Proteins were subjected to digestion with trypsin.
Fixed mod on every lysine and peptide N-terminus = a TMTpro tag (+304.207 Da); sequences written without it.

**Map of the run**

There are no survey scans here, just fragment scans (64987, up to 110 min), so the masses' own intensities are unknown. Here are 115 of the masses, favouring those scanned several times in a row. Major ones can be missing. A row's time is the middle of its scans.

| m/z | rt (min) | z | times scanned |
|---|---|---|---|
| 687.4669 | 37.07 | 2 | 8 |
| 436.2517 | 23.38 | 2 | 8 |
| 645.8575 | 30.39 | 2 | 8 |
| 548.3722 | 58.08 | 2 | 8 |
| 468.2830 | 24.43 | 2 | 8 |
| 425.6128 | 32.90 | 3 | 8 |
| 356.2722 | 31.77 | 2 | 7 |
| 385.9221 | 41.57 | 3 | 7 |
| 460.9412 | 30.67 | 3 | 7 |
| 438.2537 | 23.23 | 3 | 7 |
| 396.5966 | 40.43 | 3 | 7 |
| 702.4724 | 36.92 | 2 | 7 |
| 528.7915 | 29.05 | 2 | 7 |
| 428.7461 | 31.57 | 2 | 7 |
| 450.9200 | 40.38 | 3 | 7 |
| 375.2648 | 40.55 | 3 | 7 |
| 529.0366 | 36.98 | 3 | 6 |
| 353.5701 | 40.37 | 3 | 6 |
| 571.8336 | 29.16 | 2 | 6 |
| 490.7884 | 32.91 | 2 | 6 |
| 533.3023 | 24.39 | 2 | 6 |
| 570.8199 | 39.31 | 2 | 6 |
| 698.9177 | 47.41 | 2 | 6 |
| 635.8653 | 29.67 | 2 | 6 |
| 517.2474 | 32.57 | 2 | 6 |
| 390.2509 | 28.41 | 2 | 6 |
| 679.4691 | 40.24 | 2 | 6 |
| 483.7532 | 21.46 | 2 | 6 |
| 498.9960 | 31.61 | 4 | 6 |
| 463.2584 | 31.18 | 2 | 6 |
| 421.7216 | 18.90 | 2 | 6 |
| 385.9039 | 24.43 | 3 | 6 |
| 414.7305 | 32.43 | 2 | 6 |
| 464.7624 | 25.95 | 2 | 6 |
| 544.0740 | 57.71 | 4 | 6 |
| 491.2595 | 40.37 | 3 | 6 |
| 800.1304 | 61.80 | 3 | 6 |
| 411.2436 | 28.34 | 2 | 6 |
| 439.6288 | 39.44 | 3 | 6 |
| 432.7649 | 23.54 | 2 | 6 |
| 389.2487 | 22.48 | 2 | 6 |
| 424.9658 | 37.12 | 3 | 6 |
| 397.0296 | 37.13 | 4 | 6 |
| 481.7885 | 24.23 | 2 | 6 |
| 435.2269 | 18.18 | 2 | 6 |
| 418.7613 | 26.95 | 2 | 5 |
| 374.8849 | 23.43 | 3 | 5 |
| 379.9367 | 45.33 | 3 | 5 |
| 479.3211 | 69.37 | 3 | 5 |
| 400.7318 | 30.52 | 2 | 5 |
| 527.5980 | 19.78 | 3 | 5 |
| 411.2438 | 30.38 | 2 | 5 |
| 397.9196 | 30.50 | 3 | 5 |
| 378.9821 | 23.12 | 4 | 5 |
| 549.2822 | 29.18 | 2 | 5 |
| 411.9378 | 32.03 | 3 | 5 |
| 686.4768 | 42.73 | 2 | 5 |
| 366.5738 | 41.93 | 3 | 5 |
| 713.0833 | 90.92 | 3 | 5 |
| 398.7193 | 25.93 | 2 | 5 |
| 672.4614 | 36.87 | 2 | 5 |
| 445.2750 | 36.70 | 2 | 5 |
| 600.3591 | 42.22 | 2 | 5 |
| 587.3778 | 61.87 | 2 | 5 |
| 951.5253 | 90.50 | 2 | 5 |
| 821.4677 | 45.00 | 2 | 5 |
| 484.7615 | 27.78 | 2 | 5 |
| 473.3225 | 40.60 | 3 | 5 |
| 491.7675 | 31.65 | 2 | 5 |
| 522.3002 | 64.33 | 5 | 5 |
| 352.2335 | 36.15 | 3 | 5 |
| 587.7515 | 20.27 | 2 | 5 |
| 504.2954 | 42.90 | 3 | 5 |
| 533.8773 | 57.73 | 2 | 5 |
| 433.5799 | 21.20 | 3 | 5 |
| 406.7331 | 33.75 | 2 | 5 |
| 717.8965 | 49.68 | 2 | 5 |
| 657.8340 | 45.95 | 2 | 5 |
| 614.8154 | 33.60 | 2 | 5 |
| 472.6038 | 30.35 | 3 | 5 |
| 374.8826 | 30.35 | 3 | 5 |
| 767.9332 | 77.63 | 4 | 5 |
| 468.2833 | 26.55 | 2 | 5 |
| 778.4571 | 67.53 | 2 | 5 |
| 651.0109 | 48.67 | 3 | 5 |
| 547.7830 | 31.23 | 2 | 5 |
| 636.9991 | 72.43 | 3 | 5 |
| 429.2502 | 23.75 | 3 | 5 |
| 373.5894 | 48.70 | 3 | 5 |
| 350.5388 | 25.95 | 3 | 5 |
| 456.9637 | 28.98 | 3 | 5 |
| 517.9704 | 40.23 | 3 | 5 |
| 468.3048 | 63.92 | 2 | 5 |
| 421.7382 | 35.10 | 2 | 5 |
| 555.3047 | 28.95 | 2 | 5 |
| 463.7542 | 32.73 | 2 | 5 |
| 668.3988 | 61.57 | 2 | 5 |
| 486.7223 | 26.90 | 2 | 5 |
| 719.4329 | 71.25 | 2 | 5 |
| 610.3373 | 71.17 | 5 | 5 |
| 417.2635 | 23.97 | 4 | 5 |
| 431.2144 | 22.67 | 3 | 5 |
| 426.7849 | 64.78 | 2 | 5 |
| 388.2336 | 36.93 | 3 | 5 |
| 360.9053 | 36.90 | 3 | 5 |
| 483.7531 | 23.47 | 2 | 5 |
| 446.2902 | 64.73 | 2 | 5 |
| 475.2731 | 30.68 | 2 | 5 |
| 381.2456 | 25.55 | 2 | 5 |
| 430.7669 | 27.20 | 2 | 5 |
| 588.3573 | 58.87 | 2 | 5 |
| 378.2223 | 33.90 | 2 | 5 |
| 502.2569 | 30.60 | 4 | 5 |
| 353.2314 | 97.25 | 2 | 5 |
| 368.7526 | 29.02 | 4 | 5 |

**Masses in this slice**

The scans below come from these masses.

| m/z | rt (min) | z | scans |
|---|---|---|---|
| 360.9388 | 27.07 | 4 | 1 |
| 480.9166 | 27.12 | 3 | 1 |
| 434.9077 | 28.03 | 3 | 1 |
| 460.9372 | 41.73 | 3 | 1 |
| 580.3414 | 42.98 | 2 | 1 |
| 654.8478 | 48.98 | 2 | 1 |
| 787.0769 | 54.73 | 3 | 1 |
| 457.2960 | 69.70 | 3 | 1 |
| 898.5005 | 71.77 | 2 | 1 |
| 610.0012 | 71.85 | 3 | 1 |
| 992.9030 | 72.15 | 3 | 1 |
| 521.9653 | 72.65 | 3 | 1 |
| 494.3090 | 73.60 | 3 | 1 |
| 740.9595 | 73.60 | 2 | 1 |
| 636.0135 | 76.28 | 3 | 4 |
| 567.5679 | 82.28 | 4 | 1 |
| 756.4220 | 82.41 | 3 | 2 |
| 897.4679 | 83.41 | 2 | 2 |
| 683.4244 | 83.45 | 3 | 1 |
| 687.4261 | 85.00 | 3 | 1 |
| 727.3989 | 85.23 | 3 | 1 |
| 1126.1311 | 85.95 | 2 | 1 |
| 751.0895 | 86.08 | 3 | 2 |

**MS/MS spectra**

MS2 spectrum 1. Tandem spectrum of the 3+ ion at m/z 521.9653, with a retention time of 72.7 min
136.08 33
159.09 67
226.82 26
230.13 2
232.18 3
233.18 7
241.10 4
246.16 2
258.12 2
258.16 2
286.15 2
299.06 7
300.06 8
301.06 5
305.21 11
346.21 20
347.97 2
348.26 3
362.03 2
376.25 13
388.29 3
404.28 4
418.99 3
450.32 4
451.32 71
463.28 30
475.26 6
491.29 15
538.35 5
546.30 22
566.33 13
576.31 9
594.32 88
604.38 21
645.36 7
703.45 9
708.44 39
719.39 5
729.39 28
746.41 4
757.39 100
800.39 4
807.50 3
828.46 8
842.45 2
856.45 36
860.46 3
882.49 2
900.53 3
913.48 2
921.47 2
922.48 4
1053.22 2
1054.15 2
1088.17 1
Fragment annotation:
757.39 → b4
594.32 → b3
451.32 → y1
159.09 → immonium W
708.44 → y3
856.45 → b5
136.08 → immonium Y
463.28 → b2
729.39 → a4
346.21 → y3-NH3²⁺
566.33 → a3
376.25 → b1
305.21 → cleaved tag
576.31 → b3-H2O
828.46 → a5
807.50 → y4
348.26 → a1
230.13 → int(WA-CO)
286.15 → int(VW)
258.16 → int(VW-CO)
258.12 → int(WA)
Plausible peptides:
* ASMYVWAK - 98%

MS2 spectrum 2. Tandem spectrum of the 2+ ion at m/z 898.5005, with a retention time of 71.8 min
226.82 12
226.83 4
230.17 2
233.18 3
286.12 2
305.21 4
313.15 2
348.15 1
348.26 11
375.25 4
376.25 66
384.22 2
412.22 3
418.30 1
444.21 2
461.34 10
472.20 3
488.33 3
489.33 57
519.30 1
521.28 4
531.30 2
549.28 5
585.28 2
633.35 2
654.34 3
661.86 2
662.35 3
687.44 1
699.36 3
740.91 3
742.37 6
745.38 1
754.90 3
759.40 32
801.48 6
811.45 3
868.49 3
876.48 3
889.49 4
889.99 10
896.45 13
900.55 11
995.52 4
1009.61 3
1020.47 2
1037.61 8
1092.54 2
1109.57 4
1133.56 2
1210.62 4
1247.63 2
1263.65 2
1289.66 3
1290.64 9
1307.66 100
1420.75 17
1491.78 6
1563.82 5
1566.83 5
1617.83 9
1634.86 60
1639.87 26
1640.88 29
Fragment annotation:
1307.66 → y11
376.25 → b1
489.33 → b2
759.40 → y6
1420.75 → y12
896.45 → y7
900.55 → b6
348.26 → a1
461.34 → a2
889.99 → prec-NH3²⁺
1290.64 → y11-NH3
1037.61 → b7
801.48 → b5
1491.78 → b11-NH3
742.37 → y6-NH3
549.28 → int(PTNVH)
1210.62 → y10
305.21 → cleaved tag
1109.57 → y9
889.49 → prec-H2O²⁺
995.52 → y8
1009.61 → a7
654.34 → y11²⁺
1289.66 → y11-H2O
754.90 → b11²⁺
472.20 → int(PMGW)
811.45 → b12²⁺
412.22 → int(PTNV)
661.86 → b10²⁺
585.28 → int(PMGWL)
1092.54 → y9-NH3
531.30 → y4
313.15 → int(PTN)
633.35 → b9²⁺
286.12 → int(PMG)
519.30 → b7²⁺
687.44 → b4
Plausible peptides:
* AIPTNVHPMGWLR - 99%

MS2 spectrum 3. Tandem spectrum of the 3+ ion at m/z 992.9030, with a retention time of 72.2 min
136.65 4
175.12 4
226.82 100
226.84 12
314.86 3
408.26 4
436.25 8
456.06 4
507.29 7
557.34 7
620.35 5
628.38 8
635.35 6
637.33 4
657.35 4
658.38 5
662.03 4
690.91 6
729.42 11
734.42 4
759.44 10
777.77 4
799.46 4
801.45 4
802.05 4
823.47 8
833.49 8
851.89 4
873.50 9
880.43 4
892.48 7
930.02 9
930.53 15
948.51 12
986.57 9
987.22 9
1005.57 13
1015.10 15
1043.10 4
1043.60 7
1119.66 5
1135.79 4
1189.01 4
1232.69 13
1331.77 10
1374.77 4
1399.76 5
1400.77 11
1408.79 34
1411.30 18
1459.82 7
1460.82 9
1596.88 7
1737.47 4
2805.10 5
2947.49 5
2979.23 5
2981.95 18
Fragment annotation:
930.53 → b11²⁺ iso1
1015.10 → y15²⁺
1232.69 → y11
1005.57 → y9
948.51 → b6
729.42 → y7
1331.77 → y12
759.44 → b8²⁺
986.57 → b12²⁺
987.22 → prec-NH3³⁺
1460.82 → y13 iso1
930.02 → b11²⁺
628.38 → y6
436.25 → b1
823.47 → b9²⁺
833.49 → b5
557.34 → y5
1596.88 → y14
892.48 → y8
1043.60 → b13²⁺ iso1
1459.82 → y13
507.29 → b2
690.91 → b7²⁺
635.35 → b3
408.26 → a1
175.12 → y1
1043.10 → b13²⁺
734.42 → b4
Plausible peptides:
* MAQVVDKHQVNILYTAPTAIR - 99%

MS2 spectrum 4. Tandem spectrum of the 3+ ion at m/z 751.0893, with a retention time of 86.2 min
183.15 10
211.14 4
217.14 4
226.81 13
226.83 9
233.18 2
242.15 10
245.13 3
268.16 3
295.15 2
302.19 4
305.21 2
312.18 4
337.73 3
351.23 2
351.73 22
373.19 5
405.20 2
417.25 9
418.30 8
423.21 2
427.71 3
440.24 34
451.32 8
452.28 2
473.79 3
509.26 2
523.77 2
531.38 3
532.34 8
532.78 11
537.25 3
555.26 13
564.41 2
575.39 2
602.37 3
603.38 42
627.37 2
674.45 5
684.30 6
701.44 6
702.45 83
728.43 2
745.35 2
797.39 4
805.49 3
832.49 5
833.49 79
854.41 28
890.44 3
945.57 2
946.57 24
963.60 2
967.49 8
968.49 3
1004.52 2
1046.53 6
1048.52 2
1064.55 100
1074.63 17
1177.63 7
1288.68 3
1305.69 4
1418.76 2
Fragment annotation:
1064.55 → y9
702.45 → b4
833.49 → b5
603.38 → b3
440.24 → y3
854.41 → y7
946.57 → b6
1074.63 → b7
555.26 → y4
532.78 → y9²⁺
183.15 → int(IP-CO)
242.15 → int(IQ)
532.34 → b2
967.49 → y8
418.30 → b1
1177.63 → y10
1046.53 → y9-H2O
684.30 → y5
373.19 → int(MIQ)
674.45 → a4
797.39 → y6
217.14 → int(MI-CO)
211.14 → int(IP)
1305.69 → y11
312.18 → y2
245.13 → int(MI)
537.25 → y4-H2O
427.71 → y7²⁺
268.16 → int(PIG)
805.49 → a5
305.21 → cleaved tag
575.39 → a3
523.77 → y9-H2O²⁺
423.21 → y3-NH3
295.15 → y2-NH3
Plausible peptides:
* LNAVMIQIPIGLEDQHR - 99%

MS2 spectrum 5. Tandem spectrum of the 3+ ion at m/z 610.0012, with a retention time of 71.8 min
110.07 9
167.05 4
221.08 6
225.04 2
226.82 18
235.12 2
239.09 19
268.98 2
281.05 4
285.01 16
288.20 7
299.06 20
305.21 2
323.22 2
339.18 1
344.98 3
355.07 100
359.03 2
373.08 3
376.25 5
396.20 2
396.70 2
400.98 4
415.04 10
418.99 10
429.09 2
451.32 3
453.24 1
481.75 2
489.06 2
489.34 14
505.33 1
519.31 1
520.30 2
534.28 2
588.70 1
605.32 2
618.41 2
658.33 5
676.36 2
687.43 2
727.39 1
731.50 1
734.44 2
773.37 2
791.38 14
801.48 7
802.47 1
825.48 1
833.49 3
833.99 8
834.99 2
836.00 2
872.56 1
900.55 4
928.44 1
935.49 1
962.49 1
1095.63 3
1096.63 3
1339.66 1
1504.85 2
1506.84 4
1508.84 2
Against scan 2, this peptide measures about 32.00 Da heavier. The peaks in common include scan 2's b1, b2, b4, b5, b6 and b7²⁺. Shifted by that mass: that scan's y6 to 791.38, y7 to 928.44, y11 to 1339.66.
Fragment annotation:
791.38 → y6
489.34 → b2
110.07 → immonium H
288.20 → y2
801.48 → b5
376.25 → b1
900.55 → b6
687.43 → b4
305.21 → cleaved tag
396.20 → y6²⁺
928.44 → y7
727.39 → y6-CH4SO
1339.66 → y11
519.31 → b7²⁺
Plausible peptides:
* AIPTNVHPM(ox)GW(ox)LR - 55%
* AIPTNVHP(ox)M(ox)GWLR - 10%
The site of the modification is ambiguous.

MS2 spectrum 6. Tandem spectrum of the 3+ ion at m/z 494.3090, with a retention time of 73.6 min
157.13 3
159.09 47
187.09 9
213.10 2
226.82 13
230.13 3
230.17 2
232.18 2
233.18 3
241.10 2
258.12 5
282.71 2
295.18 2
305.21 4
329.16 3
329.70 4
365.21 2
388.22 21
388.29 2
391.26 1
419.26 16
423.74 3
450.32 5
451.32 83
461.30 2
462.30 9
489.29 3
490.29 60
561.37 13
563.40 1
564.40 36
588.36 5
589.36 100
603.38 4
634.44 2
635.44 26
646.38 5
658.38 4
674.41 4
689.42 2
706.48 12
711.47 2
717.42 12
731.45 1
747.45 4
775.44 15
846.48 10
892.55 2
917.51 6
Fragment annotation:
589.36 → b3
451.32 → y1
490.29 → b2
159.09 → immonium W
564.40 → y2
635.44 → y3
419.26 → b1
775.44 → b4
561.37 → a3
706.48 → y4
846.48 → b5
462.30 → a2
917.51 → b6
258.12 → int(WA)
305.21 → cleaved tag
230.13 → int(WA-CO)
329.16 → int(WAA)
282.71 → y2²⁺
892.55 → y5
391.26 → a1
Plausible peptides:
* NAVWAAIK - 99%

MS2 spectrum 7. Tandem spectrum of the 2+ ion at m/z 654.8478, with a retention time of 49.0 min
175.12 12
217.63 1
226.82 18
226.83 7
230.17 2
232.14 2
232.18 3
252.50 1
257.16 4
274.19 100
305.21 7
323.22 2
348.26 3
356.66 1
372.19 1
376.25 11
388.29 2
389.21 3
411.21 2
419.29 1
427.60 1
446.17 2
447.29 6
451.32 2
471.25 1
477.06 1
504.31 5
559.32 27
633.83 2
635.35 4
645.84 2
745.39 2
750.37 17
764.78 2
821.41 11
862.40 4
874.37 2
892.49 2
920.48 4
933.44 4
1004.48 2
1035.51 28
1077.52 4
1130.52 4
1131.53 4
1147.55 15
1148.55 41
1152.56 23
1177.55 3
Fragment annotation:
274.19 → y2
1035.51 → b8
559.32 → y5
750.37 → b5
175.12 → y1
376.25 → b1
821.41 → b6
305.21 → cleaved tag
447.29 → b2
504.31 → b3
920.48 → b7
635.35 → b4
862.40 → y8
933.44 → y9
257.16 → y2-NH3
348.26 → a1
389.21 → y3
645.84 → prec-H2O²⁺
892.49 → a7
471.25 → y4-NH3
372.19 → y3-NH3
419.29 → a2
Plausible peptides:
* AAGMDAVDVR - 99%

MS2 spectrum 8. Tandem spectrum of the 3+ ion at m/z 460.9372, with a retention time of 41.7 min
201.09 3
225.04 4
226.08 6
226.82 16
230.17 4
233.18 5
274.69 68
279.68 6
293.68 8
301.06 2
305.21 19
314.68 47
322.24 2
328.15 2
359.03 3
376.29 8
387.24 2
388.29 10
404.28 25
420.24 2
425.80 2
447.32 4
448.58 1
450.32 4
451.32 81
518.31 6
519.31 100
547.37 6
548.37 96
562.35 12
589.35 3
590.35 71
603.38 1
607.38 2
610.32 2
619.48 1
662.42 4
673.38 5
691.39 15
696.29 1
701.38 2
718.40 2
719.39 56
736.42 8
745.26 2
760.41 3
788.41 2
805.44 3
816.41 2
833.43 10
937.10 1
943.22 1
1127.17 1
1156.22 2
Fragment annotation:
519.31 → b2
548.37 → y2
451.32 → y1
590.35 → b3
274.69 → y2²⁺
719.39 → b4
404.28 → b1
305.21 → cleaved tag
691.39 → a4
562.35 → a3
833.43 → b5
376.29 → a1
662.42 → y3
805.44 → a5
201.09 → int(AE)
816.41 → b5-NH3
701.38 → b4-H2O
Plausible peptides:
* VDAENPK - 98%

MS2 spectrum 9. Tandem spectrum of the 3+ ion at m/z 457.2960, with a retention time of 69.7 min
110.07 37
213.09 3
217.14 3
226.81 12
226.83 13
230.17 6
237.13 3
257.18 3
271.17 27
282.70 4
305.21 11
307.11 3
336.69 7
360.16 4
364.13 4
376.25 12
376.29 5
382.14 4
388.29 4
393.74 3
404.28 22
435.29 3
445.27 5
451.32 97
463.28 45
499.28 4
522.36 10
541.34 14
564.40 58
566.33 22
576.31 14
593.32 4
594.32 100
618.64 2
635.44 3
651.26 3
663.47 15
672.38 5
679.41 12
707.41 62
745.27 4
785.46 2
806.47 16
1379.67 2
Fragment annotation:
594.32 → b3
451.32 → y1
707.41 → b4
564.40 → y2
463.28 → b2
566.33 → a3
806.47 → b5
663.47 → y3
576.31 → b3-H2O
376.25 → b1
679.41 → a4
305.21 → cleaved tag
445.27 → b2-H2O
282.70 → y2²⁺
435.29 → a2
Plausible peptides:
* ASMIVIK - 98%

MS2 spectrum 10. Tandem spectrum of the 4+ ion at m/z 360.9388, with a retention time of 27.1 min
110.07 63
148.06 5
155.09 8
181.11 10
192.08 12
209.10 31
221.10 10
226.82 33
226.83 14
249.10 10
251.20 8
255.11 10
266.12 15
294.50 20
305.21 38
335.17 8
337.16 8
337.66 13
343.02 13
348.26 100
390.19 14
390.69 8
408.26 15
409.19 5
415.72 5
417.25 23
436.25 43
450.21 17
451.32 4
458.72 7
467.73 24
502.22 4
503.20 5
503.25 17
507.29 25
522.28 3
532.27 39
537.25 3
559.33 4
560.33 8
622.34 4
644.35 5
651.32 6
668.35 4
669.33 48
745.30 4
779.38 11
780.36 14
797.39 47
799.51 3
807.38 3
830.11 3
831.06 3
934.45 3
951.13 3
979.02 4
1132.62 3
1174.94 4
Fragment annotation:
110.07 → immonium H
669.33 → y5
797.39 → y6
436.25 → b1
532.27 → y4
305.21 → cleaved tag
209.10 → int(AH)
507.29 → b2
467.73 → y7²⁺
417.25 → y3
503.25 → y8²⁺
266.12 → int(HQ)
408.26 → a1
780.36 → y6-NH3
390.19 → y6-H2O²⁺
779.38 → y6-H2O
181.11 → int(AH-CO)
337.16 → int(AHQ)
335.17 → y5²⁺
390.69 → y6-NH3²⁺
458.72 → y7-H2O²⁺
651.32 → y5-H2O
409.19 → int(HDR)
644.35 → b3
148.06 → y1
522.28 → int(HDRL)
934.45 → y7
537.25 → int(QHDR)
Plausible peptides:
* MAHQHDRLE - 99%

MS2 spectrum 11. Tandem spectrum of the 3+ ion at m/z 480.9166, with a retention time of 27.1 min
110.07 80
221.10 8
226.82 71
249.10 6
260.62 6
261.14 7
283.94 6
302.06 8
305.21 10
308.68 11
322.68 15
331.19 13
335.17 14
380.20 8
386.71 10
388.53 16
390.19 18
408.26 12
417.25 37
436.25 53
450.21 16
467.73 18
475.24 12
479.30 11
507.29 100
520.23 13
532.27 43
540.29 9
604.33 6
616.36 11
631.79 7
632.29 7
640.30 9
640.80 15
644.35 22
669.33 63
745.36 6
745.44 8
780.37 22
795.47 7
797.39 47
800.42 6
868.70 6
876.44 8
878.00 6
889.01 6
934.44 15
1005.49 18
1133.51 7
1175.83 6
Same neutral mass as scan 10, in a different charge state and at about the same time. Shared peaks include scan 10's b3, y3, y4, y5, y5²⁺, y6, y7 and y7²⁺.
Fragment annotation:
507.29 → b2
110.07 → immonium H
669.33 → y5
436.25 → b1
797.39 → y6
532.27 → y4
417.25 → y3
644.35 → b3
780.37 → y6-NH3
467.73 → y7²⁺
390.19 → y6-H2O²⁺
1005.49 → y8
322.68 → b3²⁺
934.44 → y7
335.17 → y5²⁺
408.26 → a1
475.24 → prec-NH3³⁺
479.30 → a2
616.36 → a3
305.21 → cleaved tag
386.71 → b4²⁺
261.14 → y2
Plausible peptides:
* MAHQHDRLE - 99%

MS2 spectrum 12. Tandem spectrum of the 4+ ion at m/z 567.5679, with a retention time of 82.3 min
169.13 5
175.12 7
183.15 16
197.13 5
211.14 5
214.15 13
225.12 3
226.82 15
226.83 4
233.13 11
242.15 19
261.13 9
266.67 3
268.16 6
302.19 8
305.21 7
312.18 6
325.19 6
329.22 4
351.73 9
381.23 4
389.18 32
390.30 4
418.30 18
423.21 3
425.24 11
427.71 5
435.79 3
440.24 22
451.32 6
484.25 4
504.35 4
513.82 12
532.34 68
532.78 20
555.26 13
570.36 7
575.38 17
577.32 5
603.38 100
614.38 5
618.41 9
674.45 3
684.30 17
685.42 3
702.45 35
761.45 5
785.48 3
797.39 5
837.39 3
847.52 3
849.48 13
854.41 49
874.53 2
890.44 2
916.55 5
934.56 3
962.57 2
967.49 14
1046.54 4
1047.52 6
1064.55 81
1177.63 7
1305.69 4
Against scan 4, this peptide measures about 16.00 Da heavier. Recurring here: scan 4's y6, y7, y7²⁺, y8, y9, y9²⁺, y10 and y11. Shifted by that mass: scan 4's b5 to 849.48, b6 to 962.57.
Fragment annotation:
603.38 → b3
1064.55 → y9
532.34 → b2
854.41 → y7
702.45 → b4
389.18 → int(M(ox)IQ)
440.24 → y3
532.78 → y9²⁺
242.15 → int(IQ)
418.30 → b1
684.30 → y5
575.38 → a3
183.15 → int(IP-CO)
967.49 → y8
849.48 → b5
214.15 → int(IQ-CO)
555.26 → y4
233.13 → int(M(ox)I-CO)
261.13 → int(M(ox)I)
175.12 → y1
1177.63 → y10
305.21 → cleaved tag
1047.52 → y9-NH3
312.18 → y2
268.16 → int(PIG)
797.39 → y6
427.71 → y7²⁺
211.14 → int(IP)
484.25 → y8²⁺
1305.69 → y11
1046.54 → y9-H2O
504.35 → a2
390.30 → a1
785.48 → b5-CH4SO
423.21 → y3-NH3
685.42 → b4-NH3
837.39 → y7-NH3
674.45 → a4
962.57 → b6
Plausible peptides:
* LNAVM(ox)IQIPIGLEDQHR - 99%

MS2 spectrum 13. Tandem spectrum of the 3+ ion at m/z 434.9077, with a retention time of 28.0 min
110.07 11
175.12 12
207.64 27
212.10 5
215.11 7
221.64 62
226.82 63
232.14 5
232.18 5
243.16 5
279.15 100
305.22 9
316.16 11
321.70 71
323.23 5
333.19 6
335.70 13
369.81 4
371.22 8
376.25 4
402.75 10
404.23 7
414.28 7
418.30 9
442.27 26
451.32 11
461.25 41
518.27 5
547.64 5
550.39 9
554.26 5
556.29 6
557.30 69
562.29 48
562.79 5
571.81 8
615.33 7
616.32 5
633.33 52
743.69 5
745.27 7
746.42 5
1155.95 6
Fragment annotation:
279.15 → b2²⁺
557.30 → b2
221.64 → b1²⁺
633.33 → y7
562.29 → y6
461.25 → y5
442.27 → b1
335.70 → b3²⁺
175.12 → y1
316.16 → y3-NH3
110.07 → immonium H
305.22 → cleaved tag
371.22 → b4²⁺
404.23 → y4
615.33 → y7-H2O
215.11 → y2-NH3
414.28 → a1
333.19 → y3
232.14 → y2
746.42 → y8
Plausible peptides:
* HDIATGATGR - 99%

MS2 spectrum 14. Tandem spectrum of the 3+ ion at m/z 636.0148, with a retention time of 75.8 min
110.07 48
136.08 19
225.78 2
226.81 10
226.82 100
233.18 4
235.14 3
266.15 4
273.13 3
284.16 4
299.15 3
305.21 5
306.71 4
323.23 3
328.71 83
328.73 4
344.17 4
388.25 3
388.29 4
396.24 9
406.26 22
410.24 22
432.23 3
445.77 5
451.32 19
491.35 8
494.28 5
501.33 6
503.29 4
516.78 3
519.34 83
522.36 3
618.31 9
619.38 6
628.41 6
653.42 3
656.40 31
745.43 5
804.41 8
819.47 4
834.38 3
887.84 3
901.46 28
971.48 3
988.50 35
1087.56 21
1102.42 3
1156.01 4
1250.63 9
Fragment annotation:
328.71 → b3²⁺
519.34 → b2
110.07 → immonium H
988.50 → y8
656.40 → b3
901.46 → y7
410.24 → b4²⁺
406.26 → b1
1087.56 → y9
136.08 → immonium Y
1250.63 → y10
618.31 → y4
804.41 → y6
491.35 → a2
501.33 → b2-H2O
628.41 → a3
305.21 → cleaved tag
494.28 → b6-H2O²⁺
284.16 → int(VSP)
266.15 → int(VSP-H2O)
344.17 → y2-NH3
503.29 → b6²⁺
819.47 → b4
432.23 → y3
Plausible peptides:
* TIHYVSPSVWAWR - 99%

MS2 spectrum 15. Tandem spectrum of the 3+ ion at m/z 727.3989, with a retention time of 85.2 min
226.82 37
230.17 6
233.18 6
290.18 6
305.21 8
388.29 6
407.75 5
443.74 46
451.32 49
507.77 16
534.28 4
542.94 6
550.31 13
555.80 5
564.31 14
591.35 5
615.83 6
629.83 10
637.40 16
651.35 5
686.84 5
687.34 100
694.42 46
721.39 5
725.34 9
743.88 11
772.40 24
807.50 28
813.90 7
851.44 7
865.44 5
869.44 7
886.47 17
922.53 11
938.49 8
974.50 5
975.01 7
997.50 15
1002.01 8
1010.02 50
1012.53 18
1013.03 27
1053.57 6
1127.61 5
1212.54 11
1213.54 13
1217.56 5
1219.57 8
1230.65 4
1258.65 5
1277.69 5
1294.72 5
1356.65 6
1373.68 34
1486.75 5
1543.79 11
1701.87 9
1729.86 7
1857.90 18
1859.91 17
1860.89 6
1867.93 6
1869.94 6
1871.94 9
Fragment annotation:
687.34 → b8²⁺
451.32 → y1
443.74 → b4²⁺
694.42 → y3
1373.68 → b8
807.50 → y4
772.40 → b10²⁺
886.47 → b4
507.77 → b5²⁺
637.40 → y2
997.50 → b5-NH3
564.31 → b6²⁺
743.88 → b9²⁺
922.53 → y5
1543.79 → b10
629.83 → b7²⁺
1701.87 → a11
305.21 → cleaved tag
869.44 → b4-NH3
1729.86 → b11
1356.65 → b8-NH3
1053.57 → y6
1127.61 → b6
1486.75 → b9
1294.72 → y8
591.35 → b2-NH3
555.80 → b6-NH3²⁺
721.39 → prec-H2O³⁺
1258.65 → b7
1277.69 → y8-NH3
865.44 → b11²⁺
1230.65 → a7
Plausible peptides:
* FRYDQLMDLGWK - 99%

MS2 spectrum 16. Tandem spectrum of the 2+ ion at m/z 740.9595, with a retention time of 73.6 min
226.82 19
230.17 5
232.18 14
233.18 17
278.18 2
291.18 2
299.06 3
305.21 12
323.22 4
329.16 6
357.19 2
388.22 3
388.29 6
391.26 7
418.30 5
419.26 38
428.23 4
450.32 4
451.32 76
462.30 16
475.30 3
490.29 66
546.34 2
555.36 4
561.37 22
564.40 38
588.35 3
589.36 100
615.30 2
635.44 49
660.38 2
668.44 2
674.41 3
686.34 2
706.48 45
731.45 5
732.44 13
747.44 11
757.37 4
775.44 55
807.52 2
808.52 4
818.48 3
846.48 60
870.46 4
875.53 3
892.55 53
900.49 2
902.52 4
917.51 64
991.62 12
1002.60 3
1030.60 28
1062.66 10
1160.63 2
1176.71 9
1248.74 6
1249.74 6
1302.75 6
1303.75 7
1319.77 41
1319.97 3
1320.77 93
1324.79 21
Same neutral mass as scan 6, in a different charge state and at about the same time. Shared peaks include that scan's b4, b5, b6, y1, y2, y3, y4 and y5.
Fragment annotation:
589.36 → b3
451.32 → y1
490.29 → b2
917.51 → b6
846.48 → b5
775.44 → b4
892.55 → y5
635.44 → y3
706.48 → y4
564.40 → y2
419.26 → b1
1030.60 → b7
561.37 → a3
462.30 → a2
732.44 → prec-NH3²⁺
305.21 → cleaved tag
991.62 → y6
747.44 → a4
1062.66 → y7
391.26 → a1
329.16 → int(WAA)
428.23 → int(AVWA)
875.53 → y5-NH3
1002.60 → a7
818.48 → a5
357.19 → int(AVW)
900.49 → b6-NH3
Plausible peptides:
* NAVWAAIK - 99%

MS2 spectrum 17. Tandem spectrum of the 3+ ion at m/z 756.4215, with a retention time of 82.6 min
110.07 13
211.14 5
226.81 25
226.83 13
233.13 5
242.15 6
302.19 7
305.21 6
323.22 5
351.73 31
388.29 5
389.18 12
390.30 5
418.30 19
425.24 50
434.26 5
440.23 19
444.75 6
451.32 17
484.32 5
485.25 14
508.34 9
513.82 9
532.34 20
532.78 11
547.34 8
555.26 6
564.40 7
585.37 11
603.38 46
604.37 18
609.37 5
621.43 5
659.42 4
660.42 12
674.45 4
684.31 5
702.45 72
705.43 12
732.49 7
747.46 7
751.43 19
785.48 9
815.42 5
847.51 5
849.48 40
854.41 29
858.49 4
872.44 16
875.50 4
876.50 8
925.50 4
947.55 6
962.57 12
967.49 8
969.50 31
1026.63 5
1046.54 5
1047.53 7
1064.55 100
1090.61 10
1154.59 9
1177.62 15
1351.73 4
The same neutral mass as scan 12, at another charge and at about the same time. Shared peaks include scan 12's y3, y4, y5, y7, y8, y9, y9²⁺ and y10.
Fragment annotation:
1064.55 → y9
702.45 → b4
603.38 → b3
849.48 → b5
854.41 → y7
532.34 → b2
418.30 → b1
440.23 → y3
1177.62 → y10
110.07 → immonium H
389.18 → int(M(ox)IQ)
962.57 → b6
532.78 → y9²⁺
585.37 → b3-H2O
1090.61 → b7
785.48 → b5-CH4SO
967.49 → y8
305.21 → cleaved tag
555.26 → y4
242.15 → int(IQ)
390.30 → a1
684.31 → y5
211.14 → int(IP)
1046.54 → y9-H2O
674.45 → a4
Plausible peptides:
* LNAVM(ox)IQIPIGLEDQHR - 99%

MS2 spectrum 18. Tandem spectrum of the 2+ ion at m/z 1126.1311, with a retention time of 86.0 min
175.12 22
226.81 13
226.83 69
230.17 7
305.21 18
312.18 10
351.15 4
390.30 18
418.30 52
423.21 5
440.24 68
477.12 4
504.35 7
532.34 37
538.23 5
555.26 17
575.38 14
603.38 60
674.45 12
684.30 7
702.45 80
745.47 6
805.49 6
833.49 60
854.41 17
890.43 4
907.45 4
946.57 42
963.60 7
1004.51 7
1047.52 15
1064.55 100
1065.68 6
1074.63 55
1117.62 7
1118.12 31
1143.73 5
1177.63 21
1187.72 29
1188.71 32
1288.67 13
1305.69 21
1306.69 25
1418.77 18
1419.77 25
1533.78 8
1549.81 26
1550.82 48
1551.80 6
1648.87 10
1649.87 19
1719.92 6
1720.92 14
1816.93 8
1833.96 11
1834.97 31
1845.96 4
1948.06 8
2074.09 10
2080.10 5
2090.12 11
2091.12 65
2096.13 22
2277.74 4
Same neutral mass as scan 4, in a different charge state and at about the same time. Shared peaks include that scan's y2, y3, y4, y5, y7, y9, y10 and y11.
Fragment annotation:
1064.55 → y9
702.45 → b4
440.24 → y3
833.49 → b5
603.38 → b3
1074.63 → b7
418.30 → b1
1550.82 → y13 iso1
946.57 → b6
532.34 → b2
1188.71 → b8 iso1
1187.72 → b8
1549.81 → y13
1306.69 → y11 iso1
1419.77 → y12 iso1
175.12 → y1
1305.69 → y11
1177.63 → y10
1649.87 → y14 iso1
1418.77 → y12
305.21 → cleaved tag
390.30 → a1
854.41 → y7
555.26 → y4
1047.52 → y9-NH3
575.38 → a3
674.45 → a4
1833.96 → y16
1648.87 → y14
312.18 → y2
1816.93 → y16-NH3
1117.62 → prec-NH3²⁺
504.35 → a2
684.30 → y5
805.49 → a5
1719.92 → y15
538.23 → y4-NH3
423.21 → y3-NH3
Plausible peptides:
* LNAVMIQIPIGLEDQHR - 99%

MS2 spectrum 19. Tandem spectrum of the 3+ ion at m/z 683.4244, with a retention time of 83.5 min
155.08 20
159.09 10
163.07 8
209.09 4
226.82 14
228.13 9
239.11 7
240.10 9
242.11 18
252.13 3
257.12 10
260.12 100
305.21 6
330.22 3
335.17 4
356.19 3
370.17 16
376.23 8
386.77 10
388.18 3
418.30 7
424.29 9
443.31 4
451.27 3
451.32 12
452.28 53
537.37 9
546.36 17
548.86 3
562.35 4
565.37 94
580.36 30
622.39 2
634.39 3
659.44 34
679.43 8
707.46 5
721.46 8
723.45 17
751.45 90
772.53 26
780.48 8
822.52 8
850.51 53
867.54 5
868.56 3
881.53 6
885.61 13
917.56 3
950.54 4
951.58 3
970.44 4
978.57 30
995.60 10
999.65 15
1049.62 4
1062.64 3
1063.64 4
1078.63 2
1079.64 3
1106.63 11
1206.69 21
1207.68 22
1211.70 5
Fragment annotation:
659.44 → b3
580.36 → y2
772.53 → b4
546.36 → b2
999.65 → b6
885.61 → b5
451.32 → y1
679.43 → y3
780.48 → y4
418.30 → b1
305.21 → cleaved tag
881.53 → y5
562.35 → y2-H2O
1049.62 → y7
Plausible peptides:
* LQIIINPATTVEK - 99%

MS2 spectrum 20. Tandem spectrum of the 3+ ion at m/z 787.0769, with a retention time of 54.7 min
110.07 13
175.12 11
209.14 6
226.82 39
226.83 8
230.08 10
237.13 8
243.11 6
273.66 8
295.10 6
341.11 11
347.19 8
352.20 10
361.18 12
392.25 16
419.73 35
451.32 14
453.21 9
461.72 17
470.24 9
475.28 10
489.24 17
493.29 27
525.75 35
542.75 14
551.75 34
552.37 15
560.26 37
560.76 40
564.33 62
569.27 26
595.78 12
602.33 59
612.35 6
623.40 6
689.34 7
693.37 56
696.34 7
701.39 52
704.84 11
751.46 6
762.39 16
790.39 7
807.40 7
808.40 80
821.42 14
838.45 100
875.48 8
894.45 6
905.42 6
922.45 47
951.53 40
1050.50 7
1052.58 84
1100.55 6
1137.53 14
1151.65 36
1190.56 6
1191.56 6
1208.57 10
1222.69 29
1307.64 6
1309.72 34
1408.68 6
Fragment annotation:
838.45 → y7
1052.58 → y9
808.40 → b5
564.33 → b3
602.33 → y5
693.37 → b4
701.39 → y6
922.45 → b6
951.53 → y8
1151.65 → y10
419.73 → y7²⁺
1309.72 → y12
1222.69 → y11
493.29 → b2
489.24 → y4
392.25 → b1
1137.53 → b8
821.42 → y7-NH3
110.07 → immonium H
361.18 → y3
175.12 → y1
475.28 → b2-H2O
1208.57 → b9
230.08 → int(DN)
352.20 → int(TIH)
237.13 → int(HV)
1050.50 → b7
790.39 → b5-H2O
894.45 → a6
1307.64 → b10
243.11 → int(NQ)
209.14 → int(HV-CO)
1408.68 → b11
905.42 → b6-NH3
1191.56 → b9-H2O iso1
1190.56 → b9-H2O
Plausible peptides:
* STAEDNQSAVTIHVLQGER - 99%

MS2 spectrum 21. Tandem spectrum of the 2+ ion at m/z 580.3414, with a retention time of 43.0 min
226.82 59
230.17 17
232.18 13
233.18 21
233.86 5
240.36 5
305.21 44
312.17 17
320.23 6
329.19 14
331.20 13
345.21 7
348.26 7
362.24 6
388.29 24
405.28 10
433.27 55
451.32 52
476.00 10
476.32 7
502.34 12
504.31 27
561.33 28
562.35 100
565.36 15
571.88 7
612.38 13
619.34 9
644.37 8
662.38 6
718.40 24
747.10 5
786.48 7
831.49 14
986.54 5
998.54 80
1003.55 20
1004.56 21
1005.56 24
Fragment annotation:
305.21 → cleaved tag
718.40 → b4
312.17 → y3-NH3
329.19 → y3
831.49 → b5
612.38 → y6
619.34 → b3
Plausible peptides:
* NEAVLPGR - 90%

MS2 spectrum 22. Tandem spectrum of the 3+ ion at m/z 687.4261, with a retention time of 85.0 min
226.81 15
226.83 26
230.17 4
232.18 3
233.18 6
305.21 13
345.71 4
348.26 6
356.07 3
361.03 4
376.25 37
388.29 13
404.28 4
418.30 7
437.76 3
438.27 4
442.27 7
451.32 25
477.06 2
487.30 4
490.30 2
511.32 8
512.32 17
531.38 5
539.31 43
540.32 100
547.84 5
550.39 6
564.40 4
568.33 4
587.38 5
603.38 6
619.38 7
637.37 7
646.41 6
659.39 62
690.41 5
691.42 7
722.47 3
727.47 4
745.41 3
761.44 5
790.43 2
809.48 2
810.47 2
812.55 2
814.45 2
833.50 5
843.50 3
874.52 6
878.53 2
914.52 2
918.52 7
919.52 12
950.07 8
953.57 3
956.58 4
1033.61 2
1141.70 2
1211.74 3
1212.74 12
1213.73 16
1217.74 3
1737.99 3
Fragment annotation: none made
Plausible peptides: none found

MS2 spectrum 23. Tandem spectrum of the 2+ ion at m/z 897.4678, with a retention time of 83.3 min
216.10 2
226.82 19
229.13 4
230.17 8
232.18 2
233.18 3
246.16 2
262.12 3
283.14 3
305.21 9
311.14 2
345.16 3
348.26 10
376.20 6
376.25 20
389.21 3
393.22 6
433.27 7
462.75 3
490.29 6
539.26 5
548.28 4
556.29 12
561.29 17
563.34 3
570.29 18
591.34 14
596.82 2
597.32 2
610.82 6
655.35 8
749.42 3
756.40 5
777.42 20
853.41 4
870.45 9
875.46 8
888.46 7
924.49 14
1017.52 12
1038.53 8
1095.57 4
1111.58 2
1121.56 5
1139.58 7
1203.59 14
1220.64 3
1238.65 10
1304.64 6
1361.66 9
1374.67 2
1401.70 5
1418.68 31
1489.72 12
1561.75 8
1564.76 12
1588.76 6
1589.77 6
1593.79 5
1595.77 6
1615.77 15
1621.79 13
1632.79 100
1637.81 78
Fragment annotation: none made
Plausible peptides: unidentified

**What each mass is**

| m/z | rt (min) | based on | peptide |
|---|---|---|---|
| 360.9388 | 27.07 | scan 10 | MAHQHDRLE |
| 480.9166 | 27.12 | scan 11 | MAHQHDRLE |
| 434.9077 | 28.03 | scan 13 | HDIATGATGR |
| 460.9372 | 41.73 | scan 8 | VDAENPK |
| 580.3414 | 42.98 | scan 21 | NEAVLPGR |
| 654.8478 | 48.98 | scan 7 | AAGMDAVDVR |
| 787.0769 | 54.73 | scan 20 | STAEDNQSAVTIHVLQGER |
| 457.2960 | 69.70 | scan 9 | ASMIVIK |
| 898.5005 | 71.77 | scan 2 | AIPTNVHPMGWLR |
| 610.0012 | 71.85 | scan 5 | AIPTNVHPM(ox)GW(ox)LR (uncertain) |
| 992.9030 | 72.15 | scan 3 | MAQVVDKHQVNILYTAPTAIR |
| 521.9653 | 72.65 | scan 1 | ASMYVWAK |
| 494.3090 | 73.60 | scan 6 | NAVWAAIK |
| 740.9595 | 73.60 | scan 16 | NAVWAAIK |
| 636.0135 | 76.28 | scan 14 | TIHYVSPSVWAWR |
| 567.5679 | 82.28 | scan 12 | LNAVM(ox)IQIPIGLEDQHR |
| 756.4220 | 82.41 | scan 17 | LNAVM(ox)IQIPIGLEDQHR |
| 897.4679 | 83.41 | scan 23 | no label |
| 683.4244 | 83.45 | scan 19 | LQIIINPATTVEK |
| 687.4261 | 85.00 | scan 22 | no label |
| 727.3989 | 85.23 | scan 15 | FRYDQLMDLGWK |
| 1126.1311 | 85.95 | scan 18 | LNAVMIQIPIGLEDQHR |
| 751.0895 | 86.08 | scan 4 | LNAVMIQIPIGLEDQHR |